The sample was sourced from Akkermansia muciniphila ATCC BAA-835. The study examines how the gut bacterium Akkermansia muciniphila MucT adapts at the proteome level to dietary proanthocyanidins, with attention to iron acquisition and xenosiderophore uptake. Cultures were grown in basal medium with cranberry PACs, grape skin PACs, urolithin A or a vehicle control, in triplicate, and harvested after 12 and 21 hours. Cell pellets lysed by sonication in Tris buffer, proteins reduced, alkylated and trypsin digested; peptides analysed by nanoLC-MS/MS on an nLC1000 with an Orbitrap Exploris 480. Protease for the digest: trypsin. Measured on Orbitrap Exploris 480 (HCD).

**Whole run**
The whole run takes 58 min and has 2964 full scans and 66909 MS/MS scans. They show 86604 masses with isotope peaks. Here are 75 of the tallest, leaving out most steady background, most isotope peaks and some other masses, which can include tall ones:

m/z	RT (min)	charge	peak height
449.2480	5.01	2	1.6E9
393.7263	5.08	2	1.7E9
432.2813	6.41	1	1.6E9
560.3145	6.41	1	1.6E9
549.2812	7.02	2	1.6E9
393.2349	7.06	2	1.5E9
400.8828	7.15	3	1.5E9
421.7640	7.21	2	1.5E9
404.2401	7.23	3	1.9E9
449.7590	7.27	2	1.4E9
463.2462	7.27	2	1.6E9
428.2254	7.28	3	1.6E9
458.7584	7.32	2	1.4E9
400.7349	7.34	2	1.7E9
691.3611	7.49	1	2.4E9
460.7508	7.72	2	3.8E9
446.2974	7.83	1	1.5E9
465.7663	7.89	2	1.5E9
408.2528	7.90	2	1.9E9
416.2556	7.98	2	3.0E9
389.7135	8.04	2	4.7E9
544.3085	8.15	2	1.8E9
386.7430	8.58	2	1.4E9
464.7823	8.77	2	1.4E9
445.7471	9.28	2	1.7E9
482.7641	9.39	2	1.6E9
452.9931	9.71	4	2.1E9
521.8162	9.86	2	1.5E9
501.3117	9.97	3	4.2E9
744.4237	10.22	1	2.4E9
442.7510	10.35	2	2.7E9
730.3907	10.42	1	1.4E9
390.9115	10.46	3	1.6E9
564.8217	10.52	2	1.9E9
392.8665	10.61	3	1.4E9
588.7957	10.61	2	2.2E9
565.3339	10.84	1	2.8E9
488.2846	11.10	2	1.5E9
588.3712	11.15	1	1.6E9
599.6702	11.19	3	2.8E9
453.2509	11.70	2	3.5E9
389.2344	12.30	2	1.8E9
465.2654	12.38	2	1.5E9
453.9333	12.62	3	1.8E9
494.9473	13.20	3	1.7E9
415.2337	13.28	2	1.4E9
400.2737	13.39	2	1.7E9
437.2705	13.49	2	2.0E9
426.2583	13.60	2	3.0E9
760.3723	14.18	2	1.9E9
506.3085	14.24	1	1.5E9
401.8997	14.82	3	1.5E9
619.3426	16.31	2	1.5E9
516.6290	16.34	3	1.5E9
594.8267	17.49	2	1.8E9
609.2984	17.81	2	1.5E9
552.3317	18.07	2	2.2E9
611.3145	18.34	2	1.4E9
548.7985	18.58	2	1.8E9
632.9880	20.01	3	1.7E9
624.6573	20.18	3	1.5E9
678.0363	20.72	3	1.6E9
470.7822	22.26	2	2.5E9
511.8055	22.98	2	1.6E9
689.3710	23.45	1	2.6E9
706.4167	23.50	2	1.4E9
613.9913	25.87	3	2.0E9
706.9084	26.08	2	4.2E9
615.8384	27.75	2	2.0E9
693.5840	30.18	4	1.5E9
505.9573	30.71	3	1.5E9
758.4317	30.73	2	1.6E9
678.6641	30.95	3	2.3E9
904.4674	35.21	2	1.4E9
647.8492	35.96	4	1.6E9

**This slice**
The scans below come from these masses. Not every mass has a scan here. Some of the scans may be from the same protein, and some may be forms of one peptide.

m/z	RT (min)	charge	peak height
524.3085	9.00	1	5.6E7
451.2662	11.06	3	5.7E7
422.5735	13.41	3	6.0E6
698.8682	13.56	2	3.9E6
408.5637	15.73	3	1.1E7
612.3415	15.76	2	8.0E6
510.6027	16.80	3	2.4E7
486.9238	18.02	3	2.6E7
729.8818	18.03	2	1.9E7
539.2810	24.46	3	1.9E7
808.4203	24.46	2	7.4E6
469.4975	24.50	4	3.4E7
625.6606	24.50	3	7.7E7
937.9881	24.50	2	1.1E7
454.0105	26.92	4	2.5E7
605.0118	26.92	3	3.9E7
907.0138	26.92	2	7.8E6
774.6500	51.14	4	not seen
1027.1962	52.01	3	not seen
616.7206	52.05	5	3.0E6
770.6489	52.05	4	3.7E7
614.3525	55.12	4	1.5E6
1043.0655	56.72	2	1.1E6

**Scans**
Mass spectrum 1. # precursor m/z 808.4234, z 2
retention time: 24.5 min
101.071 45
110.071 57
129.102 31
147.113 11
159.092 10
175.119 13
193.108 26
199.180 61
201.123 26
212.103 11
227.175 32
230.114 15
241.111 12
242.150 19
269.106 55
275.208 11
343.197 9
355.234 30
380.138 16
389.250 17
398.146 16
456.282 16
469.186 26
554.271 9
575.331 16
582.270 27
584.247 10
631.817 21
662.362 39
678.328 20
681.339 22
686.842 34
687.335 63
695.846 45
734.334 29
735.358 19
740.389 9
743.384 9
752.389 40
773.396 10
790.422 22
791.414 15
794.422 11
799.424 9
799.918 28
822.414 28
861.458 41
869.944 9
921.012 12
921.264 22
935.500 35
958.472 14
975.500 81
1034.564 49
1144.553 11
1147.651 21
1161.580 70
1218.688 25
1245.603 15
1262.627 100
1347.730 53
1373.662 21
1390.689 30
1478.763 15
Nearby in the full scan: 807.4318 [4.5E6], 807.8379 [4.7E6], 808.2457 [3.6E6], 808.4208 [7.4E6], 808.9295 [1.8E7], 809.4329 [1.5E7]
Peak annotations: y(1) at 175.119, y(7) at 822.414, y(8) at 935.500, y(9) at 1034.564, y(10) at 1147.651, y(11) at 1218.688, y(12) at 1347.730, y(13) at 1478.763, b(2) at 269.106, b(3) at 398.146, b(4) at 469.186, b(5) at 582.270, b(6) at 681.339, b(7) at 794.422, b(3)-H2O at 380.138, a(2) at 241.111, a(5) at 554.271, imm(H) at 110.071
Sequences that fit:
#1 HMEAIVLSMTAKER (confidence 0.99)

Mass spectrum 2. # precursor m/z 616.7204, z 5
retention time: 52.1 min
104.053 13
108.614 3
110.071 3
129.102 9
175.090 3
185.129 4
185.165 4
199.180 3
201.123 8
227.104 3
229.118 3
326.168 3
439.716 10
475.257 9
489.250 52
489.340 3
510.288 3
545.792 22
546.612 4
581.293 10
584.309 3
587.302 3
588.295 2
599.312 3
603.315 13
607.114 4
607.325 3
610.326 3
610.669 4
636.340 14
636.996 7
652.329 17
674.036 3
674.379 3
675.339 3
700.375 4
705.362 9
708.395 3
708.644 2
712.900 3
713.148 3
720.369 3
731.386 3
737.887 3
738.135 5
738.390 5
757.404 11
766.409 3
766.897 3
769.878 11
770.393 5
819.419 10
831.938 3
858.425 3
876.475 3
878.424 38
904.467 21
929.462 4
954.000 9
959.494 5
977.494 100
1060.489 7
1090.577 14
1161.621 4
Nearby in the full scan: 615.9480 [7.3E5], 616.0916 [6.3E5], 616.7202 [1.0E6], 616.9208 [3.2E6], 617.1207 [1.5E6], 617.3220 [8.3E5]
Peak annotations: y(6) at 675.339, y(13)++ at 705.362, y(14)++ at 769.878, y(15)++ at 819.419, y(15)+++ at 546.612, y(16)+++ at 584.309, y(18)++ at 954.000, y(18)+++ at 636.340, y(19)+++ at 674.036, y(21)+++ at 731.386, b(5) at 587.302, b(6) at 700.375, b(7) at 757.404, b(10) at 1060.489, b(17)++ at 904.467, b(17)+++ at 603.315, y(1)-H2O at 129.102, y(2)-NH3 at 201.123, a(2) at 175.090, imm(M) at 104.053, imm(H) at 110.071
Sequences that fit:
#1 MADRILGMGDIVGLVEHAAARIDEEQAAK (confidence 0.90)

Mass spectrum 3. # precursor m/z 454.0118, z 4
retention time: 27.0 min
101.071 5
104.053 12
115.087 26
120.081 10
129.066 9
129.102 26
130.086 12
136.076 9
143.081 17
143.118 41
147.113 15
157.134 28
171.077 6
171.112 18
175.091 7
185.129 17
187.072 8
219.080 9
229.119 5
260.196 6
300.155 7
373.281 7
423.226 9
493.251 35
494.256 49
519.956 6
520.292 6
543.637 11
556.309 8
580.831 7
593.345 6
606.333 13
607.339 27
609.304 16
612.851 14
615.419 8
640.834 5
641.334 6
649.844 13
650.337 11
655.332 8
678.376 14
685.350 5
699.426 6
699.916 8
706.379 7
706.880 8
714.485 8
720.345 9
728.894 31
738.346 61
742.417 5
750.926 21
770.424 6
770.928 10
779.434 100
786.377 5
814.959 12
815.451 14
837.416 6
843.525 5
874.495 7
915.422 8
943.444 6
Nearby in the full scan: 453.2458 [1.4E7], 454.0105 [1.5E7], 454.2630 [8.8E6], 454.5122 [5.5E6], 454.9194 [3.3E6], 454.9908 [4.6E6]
Peak annotations: y(1) at 147.113, y(2) at 260.196, y(3) at 373.281, y(5) at 615.419, y(6) at 714.485, y(7) at 843.525, y(13)++ at 750.926, y(14)++ at 779.434, y(14)+++ at 519.956, y(15)++ at 814.959, y(15)+++ at 543.637, b(2) at 185.129, b(16)+++ at 556.309, y(1)-H2O at 129.102, y(1)-NH3 at 130.086, y(13)-NH3++ at 742.417, y(14)-H2O++ at 770.424, y(14)-NH3++ at 770.928, a(2) at 157.134, imm(M) at 104.053, y(14)+++ isotope at 520.292
Sequences that fit:
#1 IAAGCGRPLMEVNKLIK (confidence 0.99)

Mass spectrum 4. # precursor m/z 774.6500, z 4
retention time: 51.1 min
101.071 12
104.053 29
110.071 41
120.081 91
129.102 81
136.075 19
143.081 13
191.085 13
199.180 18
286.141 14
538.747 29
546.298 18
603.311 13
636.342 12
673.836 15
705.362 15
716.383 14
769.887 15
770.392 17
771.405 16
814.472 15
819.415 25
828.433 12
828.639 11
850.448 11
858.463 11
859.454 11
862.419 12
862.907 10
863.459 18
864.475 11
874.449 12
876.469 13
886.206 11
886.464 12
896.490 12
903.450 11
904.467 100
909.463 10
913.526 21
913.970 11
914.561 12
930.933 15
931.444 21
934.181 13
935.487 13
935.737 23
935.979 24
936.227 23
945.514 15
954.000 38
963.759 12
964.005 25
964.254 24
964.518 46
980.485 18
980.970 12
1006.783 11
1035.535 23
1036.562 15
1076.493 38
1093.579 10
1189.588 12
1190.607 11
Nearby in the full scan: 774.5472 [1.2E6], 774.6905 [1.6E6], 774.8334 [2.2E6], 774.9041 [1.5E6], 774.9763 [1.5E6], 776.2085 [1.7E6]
Against scan 2, this peptide measures about 16.01 Da heavier. Recurring here: that scan's y(13)++, y(14)++, y(15)++, y(18)++ and y(18)+++. Moved by the same mass: that scan's b(6) to 716.383, b(10) to 1076.493.
Peak annotations: y(5) at 546.298, y(8) at 903.450, y(13)++ at 705.362, y(14)++ at 769.887, y(15)++ at 819.415, y(17)++ at 904.467, y(17)+++ at 603.311, y(18)++ at 954.000, y(18)+++ at 636.342, y(23)++ at 1190.607, b(6) at 716.383, b(10) at 1076.493, b(10)++ at 538.747, b(11) at 1189.588, y(1)-H2O at 129.102, a(2) at 191.085, precursor-NH3++++ at 770.392, GDI internal at 286.141, imm(Q) at 101.071, imm(M) at 104.053, imm(H) at 110.071
Sequences that fit:
#1 M(ox)ADRILGMGDIVGLVEHAAARIDEEQAAK (confidence 0.85)

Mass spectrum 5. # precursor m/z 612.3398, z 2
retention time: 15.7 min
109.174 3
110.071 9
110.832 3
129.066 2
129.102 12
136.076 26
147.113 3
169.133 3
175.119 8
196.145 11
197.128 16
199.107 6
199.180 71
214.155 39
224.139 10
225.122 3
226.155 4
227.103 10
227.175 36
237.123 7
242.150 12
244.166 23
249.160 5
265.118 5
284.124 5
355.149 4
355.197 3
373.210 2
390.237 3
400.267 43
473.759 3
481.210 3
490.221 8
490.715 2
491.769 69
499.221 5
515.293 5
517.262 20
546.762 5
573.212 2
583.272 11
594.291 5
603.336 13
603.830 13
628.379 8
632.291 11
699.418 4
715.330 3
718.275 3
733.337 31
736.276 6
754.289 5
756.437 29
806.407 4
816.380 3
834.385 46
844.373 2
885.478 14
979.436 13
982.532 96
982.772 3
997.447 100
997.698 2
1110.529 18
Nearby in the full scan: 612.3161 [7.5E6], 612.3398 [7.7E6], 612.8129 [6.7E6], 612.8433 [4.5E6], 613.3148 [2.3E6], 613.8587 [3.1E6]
Peak annotations: y(1) at 175.119, y(3) at 400.267, y(4) at 515.293, y(5) at 628.379, y(6) at 699.418, y(7) at 756.437, y(8) at 885.478, y(9) at 982.532, y(9)++ at 491.769, b(2) at 242.150, b(2)-H2O at 224.139, b(2)-NH3 at 225.122, b(8)-H2O at 806.407, a(2) at 214.155, precursor-H2O++ at 603.336, precursor-NH3++ at 603.830, PEG internal at 284.124, PEGALD internal at 583.272
Sequences that fit:
#1 QLPEGALDPKR (confidence 0.99)
Apparently also in the isolation window: ILYTTDGSEPK/2 at m/z 612.31, with y(1) at 147.113, b(2) at 227.175, y(2) at 244.166, y(3) at 373.210, b(3) at 390.237, y(5) at 517.262, y(6) at 632.291, y(7) at 733.337, y(8) at 834.385, y(9) at 997.447, y(10) at 1110.529

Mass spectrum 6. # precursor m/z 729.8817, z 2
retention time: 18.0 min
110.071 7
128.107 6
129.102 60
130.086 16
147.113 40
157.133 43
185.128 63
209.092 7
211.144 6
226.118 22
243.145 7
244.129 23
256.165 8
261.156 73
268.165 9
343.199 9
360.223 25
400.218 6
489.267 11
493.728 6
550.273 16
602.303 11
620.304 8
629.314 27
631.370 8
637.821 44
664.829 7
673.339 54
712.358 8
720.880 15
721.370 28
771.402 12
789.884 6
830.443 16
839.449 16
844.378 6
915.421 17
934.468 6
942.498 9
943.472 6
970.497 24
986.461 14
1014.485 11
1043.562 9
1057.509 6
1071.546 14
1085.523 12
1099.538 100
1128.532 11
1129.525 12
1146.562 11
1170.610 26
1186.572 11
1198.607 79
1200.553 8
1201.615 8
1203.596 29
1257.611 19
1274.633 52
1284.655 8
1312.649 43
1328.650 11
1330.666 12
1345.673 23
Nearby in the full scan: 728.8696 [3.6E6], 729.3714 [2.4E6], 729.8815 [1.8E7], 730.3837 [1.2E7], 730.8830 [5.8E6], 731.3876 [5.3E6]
Relative to scan 3, this peptide measures about 354.27 Da lighter. Recurring here: scan 3's b(2) and y(1). Moved by the same mass, divided by the ion's charge: scan 3's y(5) to 261.156 (y(2) here), y(6) to 360.223 (y(3) here), y(7) to 489.267 (y(4) here), y(14)++ to 602.303 (y(11)++ here), y(15)++ to 637.821 (y(12)++ here).
Peak annotations: y(1) at 147.113, y(2) at 261.156, y(3) at 360.223, y(4) at 489.267, y(5) at 620.304, y(7) at 830.443, y(9) at 1043.562, y(11) at 1203.596, y(11)++ at 602.303, y(12) at 1274.633, y(12)++ at 637.821, y(13) at 1345.673, y(13)++ at 673.339, b(2) at 185.128, b(3) at 256.165, b(7) at 629.314, b(9) at 839.449, b(10) at 970.497, b(11) at 1099.538, b(11)++ at 550.273, b(12) at 1198.607, b(13) at 1312.649, y(1)-H2O at 129.102, y(1)-NH3 at 130.086, y(2)-H2O at 243.145, y(2)-NH3 at 244.129, y(3)-NH3 at 343.199, y(11)-NH3 at 1186.572, y(12)-NH3 at 1257.611, y(13)-NH3 at 1328.650, y(13)-NH3++ at 664.829, a(2) at 157.133, a(10) at 942.498, a(11) at 1071.546, a(12) at 1170.610, a(13) at 1284.655, precursor-H2O++ at 720.880, precursor-NH3++ at 721.370, PL internal at 211.144
Sequences that fit:
#1 IAAGCGRPLMEVNK (confidence 0.99)

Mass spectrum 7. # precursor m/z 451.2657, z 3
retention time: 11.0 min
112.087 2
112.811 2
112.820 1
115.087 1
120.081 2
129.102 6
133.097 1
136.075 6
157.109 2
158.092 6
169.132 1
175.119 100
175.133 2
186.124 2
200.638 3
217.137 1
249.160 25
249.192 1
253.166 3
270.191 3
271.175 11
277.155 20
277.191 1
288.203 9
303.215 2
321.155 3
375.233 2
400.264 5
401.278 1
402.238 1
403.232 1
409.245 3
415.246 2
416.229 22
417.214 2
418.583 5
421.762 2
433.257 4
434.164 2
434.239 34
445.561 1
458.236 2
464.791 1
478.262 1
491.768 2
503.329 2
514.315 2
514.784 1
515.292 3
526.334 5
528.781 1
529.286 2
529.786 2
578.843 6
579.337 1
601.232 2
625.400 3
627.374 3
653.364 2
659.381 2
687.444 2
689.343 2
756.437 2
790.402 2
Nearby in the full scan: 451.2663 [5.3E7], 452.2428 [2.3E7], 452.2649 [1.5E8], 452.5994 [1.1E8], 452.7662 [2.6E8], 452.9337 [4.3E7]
Compared with scan 5, this peptide measures about 128.11 Da heavier. The peaks in common include scan 5's y(1), y(3), y(4), y(7) and y(9)++.
Peak annotations: y(1) at 175.119, y(2) at 303.215, y(3) at 400.264, y(3)++ at 200.638, y(4) at 515.292, y(7) at 756.437, y(9)++ at 491.768, b(6) at 653.364, y(1)-H2O at 157.109, y(1)-NH3 at 158.092, y(8)-H2O++ at 434.239, b(2)-H2O++ at 120.081, imm(R-NH3) at 112.087
Sequences that fit:
#1 KQLPEGALDPKR (confidence 0.90)

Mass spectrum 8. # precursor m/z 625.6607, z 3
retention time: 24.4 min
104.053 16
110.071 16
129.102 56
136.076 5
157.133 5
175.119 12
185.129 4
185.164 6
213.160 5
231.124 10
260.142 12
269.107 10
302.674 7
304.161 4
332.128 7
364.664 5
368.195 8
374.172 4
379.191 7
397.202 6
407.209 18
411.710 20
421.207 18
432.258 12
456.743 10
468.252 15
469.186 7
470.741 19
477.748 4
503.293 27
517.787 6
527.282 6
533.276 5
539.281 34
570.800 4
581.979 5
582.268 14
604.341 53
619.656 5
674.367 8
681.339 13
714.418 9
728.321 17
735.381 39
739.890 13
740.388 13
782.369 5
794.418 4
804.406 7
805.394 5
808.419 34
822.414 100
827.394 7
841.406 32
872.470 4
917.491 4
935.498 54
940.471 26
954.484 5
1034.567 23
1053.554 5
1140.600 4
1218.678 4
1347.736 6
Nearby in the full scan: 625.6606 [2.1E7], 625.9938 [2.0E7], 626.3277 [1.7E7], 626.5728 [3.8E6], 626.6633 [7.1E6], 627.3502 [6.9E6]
Relative to scan 1, this peptide measures about 259.13 Da heavier. Recurring here: that scan's y(1), y(7), y(8), y(9), y(11) and y(12). Moved by the same mass: scan 1's b(4) to 728.321 (b(6) here), b(5) to 841.406 (b(7) here), b(6) to 940.471 (b(8) here), b(7) to 1053.554 (b(9) here).
Peak annotations: y(1) at 175.119, y(2) at 304.161, y(3) at 432.258, y(4) at 503.293, y(5) at 604.341, y(5)++ at 302.674, y(6) at 735.381, y(6)++ at 368.195, y(7) at 822.414, y(7)++ at 411.710, y(8) at 935.498, y(8)++ at 468.252, y(9) at 1034.567, y(9)++ at 517.787, y(11) at 1218.678, y(12) at 1347.736, y(12)++ at 674.367, y(13)++ at 739.890, y(14)++ at 808.419, y(14)+++ at 539.281, y(15)++ at 872.470, y(15)+++ at 581.979, b(2) at 260.142, b(3) at 397.202, b(6) at 728.321, b(6)++ at 364.664, b(7) at 841.406, b(7)++ at 421.207, b(8) at 940.471, b(8)++ at 470.741, b(9) at 1053.554, b(9)++ at 527.282, b(10) at 1140.600, b(10)++ at 570.800, y(7)-H2O at 804.406, y(7)-NH3 at 805.394, y(8)-H2O at 917.491, b(3)-H2O at 379.191, precursor-H2O+++ at 619.656, AI-CO internal at 157.133, AI internal at 185.129, IV-CO internal at 185.164, IV internal at 213.160, HM internal at 269.107, MEA internal at 332.128, HMEA internal at 469.186, imm(M) at 104.053, imm(H) at 110.071, y(13)++ isotope at 740.388
Sequences that fit:
#1 MKHMEAIVLSMTAKER (confidence 0.99)

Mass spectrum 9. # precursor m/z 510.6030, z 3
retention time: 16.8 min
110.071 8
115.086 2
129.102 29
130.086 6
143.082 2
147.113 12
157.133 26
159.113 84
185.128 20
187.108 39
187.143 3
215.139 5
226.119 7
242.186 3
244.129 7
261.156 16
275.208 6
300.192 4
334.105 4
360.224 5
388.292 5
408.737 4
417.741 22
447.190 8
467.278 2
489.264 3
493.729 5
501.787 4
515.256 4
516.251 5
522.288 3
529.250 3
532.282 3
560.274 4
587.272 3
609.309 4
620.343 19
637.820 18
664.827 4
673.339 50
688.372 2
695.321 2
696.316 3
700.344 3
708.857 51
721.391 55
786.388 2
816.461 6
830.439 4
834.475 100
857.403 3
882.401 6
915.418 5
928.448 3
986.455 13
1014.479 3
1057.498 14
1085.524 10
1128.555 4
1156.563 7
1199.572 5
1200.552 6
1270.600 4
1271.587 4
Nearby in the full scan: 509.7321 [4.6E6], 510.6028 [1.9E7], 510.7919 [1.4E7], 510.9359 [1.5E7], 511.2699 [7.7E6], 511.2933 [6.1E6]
Against scan 6, this peptide measures about 71.04 Da heavier. Recurring here: that scan's b(2), y(1), y(2), y(3), y(4) and y(7). Shifted by that mass, divided by the ion's charge: that scan's y(11)++ to 637.820, y(12)++ to 673.339, y(13)++ to 708.857.
Peak annotations: y(1) at 147.113, y(2) at 261.156, y(3) at 360.224, y(4) at 489.264, y(7) at 830.439, y(9)++ at 522.288, y(10)++ at 609.309, y(11)++ at 637.820, y(12)++ at 673.339, y(13)++ at 708.857, b(2) at 185.128, y(1)-H2O at 129.102, y(1)-NH3 at 130.086, y(2)-NH3 at 244.129, y(12)-NH3++ at 664.827, a(2) at 157.133
Sequences that fit:
#1 IAAGC(pam)GRPLMEVNK (confidence 0.90)

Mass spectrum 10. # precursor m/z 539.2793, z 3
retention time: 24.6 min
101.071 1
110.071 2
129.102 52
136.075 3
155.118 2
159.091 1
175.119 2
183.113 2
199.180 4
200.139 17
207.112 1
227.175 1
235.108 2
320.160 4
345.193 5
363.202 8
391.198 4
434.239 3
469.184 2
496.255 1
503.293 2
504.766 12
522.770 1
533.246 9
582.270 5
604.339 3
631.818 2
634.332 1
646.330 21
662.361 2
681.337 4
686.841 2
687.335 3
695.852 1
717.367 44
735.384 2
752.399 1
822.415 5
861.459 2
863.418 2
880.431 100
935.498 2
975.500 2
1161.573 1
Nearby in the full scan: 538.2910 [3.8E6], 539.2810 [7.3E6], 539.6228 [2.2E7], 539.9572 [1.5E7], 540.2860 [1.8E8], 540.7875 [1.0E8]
Same neutral mass as scan 1, in a different charge state and at about the same time. Recurring here: that scan's b(4), b(5), b(6), y(1), y(7) and y(8).
Peak annotations: y(1) at 175.119, y(4) at 503.293, y(5) at 604.339, y(6) at 735.384, y(7) at 822.415, y(8) at 935.498, b(4) at 469.184, b(5) at 582.270, b(6) at 681.337, y(6)-H2O at 717.367, imm(H) at 110.071
Sequences that fit:
#1 HMEAIVLSMTAKER (confidence 0.99)

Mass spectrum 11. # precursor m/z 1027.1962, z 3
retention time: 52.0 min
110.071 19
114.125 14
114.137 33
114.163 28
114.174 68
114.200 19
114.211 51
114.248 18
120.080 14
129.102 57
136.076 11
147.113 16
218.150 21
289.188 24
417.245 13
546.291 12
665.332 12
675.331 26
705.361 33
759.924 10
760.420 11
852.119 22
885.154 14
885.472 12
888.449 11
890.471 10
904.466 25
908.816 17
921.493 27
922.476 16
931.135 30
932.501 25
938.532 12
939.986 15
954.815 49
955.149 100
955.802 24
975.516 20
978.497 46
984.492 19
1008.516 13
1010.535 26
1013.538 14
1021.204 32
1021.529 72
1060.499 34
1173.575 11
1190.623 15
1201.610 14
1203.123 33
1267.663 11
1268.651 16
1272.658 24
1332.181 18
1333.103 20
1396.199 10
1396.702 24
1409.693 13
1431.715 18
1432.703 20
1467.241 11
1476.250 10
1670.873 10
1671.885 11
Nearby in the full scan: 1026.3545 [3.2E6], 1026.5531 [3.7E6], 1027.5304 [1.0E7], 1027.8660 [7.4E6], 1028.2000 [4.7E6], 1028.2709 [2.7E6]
Same neutral mass as scan 2, at another charge and at about the same time. Shared peaks include that scan's b(10), b(17)++, y(6) and y(13)++.
Peak annotations: y(1) at 147.113, y(2) at 218.150, y(3) at 289.188, y(4) at 417.245, y(5) at 546.291, y(6) at 675.331, y(11) at 1201.610, y(13) at 1409.693, y(13)++ at 705.361, y(19)++ at 1010.535, y(23)++ at 1190.623, y(26)+++ at 921.493, b(8) at 888.449, b(10) at 1060.499, b(11) at 1173.575, b(12) at 1272.658, b(13)++ at 665.332, b(16) at 1670.873, b(17)++ at 904.466, b(18)++ at 939.986, b(19)++ at 975.516, b(23)++ at 1203.123, b(24)++ at 1267.663, b(25)++ at 1332.181, b(26)++ at 1396.199, b(27)++ at 1431.715, b(28)++ at 1467.241, y(1)-H2O at 129.102, precursor-H2O+++ at 1021.204, precursor-NH3+++ at 1021.529, imm(H) at 110.071, b(26)++ isotope at 1396.702, b(16) isotope at 1671.885
Sequences that fit:
#1 MADRILGMGDIVGLVEHAAARIDEEQAAK (confidence 0.99)

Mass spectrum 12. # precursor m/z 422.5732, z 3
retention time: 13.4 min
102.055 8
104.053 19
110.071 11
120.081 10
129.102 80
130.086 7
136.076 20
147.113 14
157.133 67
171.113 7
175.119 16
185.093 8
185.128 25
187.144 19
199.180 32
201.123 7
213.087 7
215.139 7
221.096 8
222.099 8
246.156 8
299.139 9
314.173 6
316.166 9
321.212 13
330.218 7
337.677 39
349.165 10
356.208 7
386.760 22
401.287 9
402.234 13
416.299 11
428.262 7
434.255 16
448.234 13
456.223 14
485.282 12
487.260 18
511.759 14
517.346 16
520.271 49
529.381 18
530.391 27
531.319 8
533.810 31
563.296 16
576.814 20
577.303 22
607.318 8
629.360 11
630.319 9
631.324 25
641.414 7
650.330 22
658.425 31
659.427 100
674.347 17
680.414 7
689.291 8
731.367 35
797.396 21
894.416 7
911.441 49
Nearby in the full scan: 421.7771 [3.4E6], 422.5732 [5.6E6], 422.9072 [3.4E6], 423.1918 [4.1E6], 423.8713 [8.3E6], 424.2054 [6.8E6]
Peak annotations: y(1) at 147.113, y(3) at 434.255, y(4) at 563.296, y(5) at 650.330, y(6) at 797.396, y(7) at 911.441, y(7)++ at 456.223, y(8)++ at 520.271, y(9)++ at 576.814, y(1)-H2O at 129.102, y(1)-NH3 at 130.086, y(7)-NH3 at 894.416, y(8)-NH3++ at 511.759, a(2) at 199.180, imm(E) at 102.055, imm(M) at 104.053, imm(F) at 120.081
Sequences that fit:
#1 LIKNFSEMRK (confidence 0.99)
Apparently also in the isolation window: ALEIIRK/2 at m/z 421.78, with b(2) at 185.128, b(3) at 314.173, y(3) at 416.299, y(4) at 529.381, y(5) at 658.425

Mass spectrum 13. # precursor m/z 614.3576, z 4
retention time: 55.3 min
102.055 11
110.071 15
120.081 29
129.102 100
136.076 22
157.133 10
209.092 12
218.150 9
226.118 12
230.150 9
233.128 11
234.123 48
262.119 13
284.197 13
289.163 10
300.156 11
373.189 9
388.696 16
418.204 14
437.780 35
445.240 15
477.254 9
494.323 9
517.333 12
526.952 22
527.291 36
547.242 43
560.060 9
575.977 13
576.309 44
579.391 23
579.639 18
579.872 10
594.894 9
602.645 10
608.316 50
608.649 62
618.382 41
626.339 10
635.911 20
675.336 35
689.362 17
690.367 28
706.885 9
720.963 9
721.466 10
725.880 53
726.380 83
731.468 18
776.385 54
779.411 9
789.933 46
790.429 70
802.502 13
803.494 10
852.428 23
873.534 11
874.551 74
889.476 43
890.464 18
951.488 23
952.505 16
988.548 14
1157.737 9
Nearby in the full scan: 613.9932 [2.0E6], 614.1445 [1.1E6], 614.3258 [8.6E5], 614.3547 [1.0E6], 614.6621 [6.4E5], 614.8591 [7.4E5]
Peak annotations: y(8) at 874.551, y(8)++ at 437.780, y(9)++ at 494.323, y(11) at 1157.737, y(12)++ at 635.911, y(14)++ at 720.963, y(1)-H2O at 129.102, imm(E) at 102.055, imm(F) at 120.081, y(14)++ isotope at 721.466
Sequences that fit:
#1 MMQNLGPLEGLLGLLPGFGKIKK (confidence 0.60)
Apparently also in the isolation window: NFKAEVYVLTKEEGGR/3 at m/z 613.99, with b(2) at 262.119, y(3) at 289.163, y(4) at 418.204, y(6) at 675.336, b(6) at 689.362, y(7) at 776.385, b(7) at 852.428, y(8) at 889.476, b(8) at 951.488

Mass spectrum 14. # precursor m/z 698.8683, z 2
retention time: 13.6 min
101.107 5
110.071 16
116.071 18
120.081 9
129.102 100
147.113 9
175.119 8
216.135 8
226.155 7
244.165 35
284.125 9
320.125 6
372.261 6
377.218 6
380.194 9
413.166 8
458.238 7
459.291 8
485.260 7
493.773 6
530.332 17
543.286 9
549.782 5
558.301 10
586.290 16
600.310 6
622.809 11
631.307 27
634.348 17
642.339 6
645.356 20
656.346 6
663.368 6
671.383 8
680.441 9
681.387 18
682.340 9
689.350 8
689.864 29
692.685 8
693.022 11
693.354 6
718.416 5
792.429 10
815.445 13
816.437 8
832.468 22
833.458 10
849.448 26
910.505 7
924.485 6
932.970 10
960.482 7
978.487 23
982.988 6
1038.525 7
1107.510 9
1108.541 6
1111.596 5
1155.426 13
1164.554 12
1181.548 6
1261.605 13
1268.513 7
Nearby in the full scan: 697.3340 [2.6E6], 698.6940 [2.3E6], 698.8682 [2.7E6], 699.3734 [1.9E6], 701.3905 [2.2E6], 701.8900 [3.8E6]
Peak annotations: y(1) at 175.119, y(8) at 910.505, y(10) at 1111.596, y(11)++ at 634.348, b(8) at 924.485, b(9) at 1038.525, precursor-H2O++ at 689.864
Sequences that fit:
#1 ERSNPNLLNPSR (confidence 0.75)
Apparently also in the isolation window: KTFKVNNPGEEGFDASKPK/3 at m/z 698.36, with y(1) at 147.113, y(2) at 244.165, y(3) at 372.261, b(3) at 377.218, y(4) at 459.291, y(5) at 530.332, y(6) at 645.356, y(7) at 792.429, b(7) at 832.468, y(8) at 849.448, y(9) at 978.487, y(11) at 1164.554, y(12) at 1261.605

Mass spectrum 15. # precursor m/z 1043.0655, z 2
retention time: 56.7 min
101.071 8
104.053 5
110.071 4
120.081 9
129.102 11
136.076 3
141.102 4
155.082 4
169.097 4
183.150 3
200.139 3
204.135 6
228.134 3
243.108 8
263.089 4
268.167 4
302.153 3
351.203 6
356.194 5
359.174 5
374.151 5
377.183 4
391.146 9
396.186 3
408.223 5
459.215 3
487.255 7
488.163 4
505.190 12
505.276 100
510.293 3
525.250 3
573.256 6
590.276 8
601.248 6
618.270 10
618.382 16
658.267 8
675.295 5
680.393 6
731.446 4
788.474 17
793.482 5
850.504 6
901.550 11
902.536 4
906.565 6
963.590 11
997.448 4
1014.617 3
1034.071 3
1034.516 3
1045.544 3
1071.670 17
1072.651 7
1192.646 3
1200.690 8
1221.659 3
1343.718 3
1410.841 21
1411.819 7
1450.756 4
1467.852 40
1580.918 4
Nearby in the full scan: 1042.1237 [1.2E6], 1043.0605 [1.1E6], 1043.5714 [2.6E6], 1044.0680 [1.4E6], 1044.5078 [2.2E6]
Peak annotations: y(2) at 204.135, y(3) at 351.203, y(4) at 408.223, y(5) at 505.276, y(7) at 731.446, y(8) at 788.474, y(9) at 901.550, y(11) at 1071.670, y(12) at 1200.690, y(14) at 1410.841, y(15) at 1467.852, y(16) at 1580.918, b(2) at 263.089, b(3) at 391.146, b(4) at 505.190, b(5) at 618.270, b(6) at 675.295, y(1)-H2O at 129.102, b(4)-NH3 at 488.163, b(5)-NH3 at 601.248, b(6)-NH3 at 658.267, b(9)-NH3 at 997.448, b(14)-NH3 at 1450.756, a(5) at 590.276, precursor-H2O++ at 1034.071, GP internal at 155.082, NL-CO internal at 200.139, NL internal at 228.134, QN internal at 243.108, LGP internal at 268.167, QNL internal at 356.194, PGFG internal at 359.174, MQN internal at 374.151, PLEGL internal at 510.293, imm(Q) at 101.071, imm(M) at 104.053, imm(F) at 120.081
Sequences that fit:
#1 MMQNLGPLEGLLGLLPGFGK (confidence 0.99)

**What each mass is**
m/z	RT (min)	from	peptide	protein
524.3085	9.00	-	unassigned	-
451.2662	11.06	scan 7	KQLPEGALDPKR	ffh
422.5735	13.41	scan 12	LIKNFSEMRK	ffh
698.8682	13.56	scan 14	ERSNPNLLNPSR (uncertain)	ffh, if the peptide is right
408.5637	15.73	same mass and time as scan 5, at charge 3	QLPEGALDPKR	ffh
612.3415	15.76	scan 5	QLPEGALDPKR	ffh
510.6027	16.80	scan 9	IAAGC(pam)GRPLMEVNK	ffh
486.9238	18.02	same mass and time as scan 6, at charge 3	IAAGCGRPLMEVNK	ffh
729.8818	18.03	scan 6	IAAGCGRPLMEVNK	ffh
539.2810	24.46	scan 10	HMEAIVLSMTAKER	ffh
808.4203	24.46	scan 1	HMEAIVLSMTAKER	ffh
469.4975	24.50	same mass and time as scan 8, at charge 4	MKHMEAIVLSMTAKER	ffh
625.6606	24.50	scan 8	MKHMEAIVLSMTAKER	ffh
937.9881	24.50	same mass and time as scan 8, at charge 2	MKHMEAIVLSMTAKER	ffh
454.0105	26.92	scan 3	IAAGCGRPLMEVNKLIK	ffh
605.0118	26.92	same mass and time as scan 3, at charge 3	IAAGCGRPLMEVNKLIK	ffh
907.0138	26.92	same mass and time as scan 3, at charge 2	IAAGCGRPLMEVNKLIK	ffh
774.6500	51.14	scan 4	M(ox)ADRILGMGDIVGLVEHAAARIDEEQAAK	ffh
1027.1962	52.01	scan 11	MADRILGMGDIVGLVEHAAARIDEEQAAK	ffh
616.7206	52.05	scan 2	MADRILGMGDIVGLVEHAAARIDEEQAAK	ffh
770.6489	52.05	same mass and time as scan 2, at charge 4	MADRILGMGDIVGLVEHAAARIDEEQAAK	ffh
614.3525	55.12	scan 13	MMQNLGPLEGLLGLLPGFGKIKK (uncertain)	ffh, if the peptide is right
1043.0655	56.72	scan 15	MMQNLGPLEGLLGLLPGFGK	ffh

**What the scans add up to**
- Scans 1, 2, 3, 4, 5, 6, 7, 8, 9, 10, 11, 12 and 15: 9 peptides of Signal recognition particle protein (ffh, B2UPS9). These scans cover residues 288-316, 337-356, 359-386 and 400-423 of its 479 residues. Scans 13 and 14 may belong here too.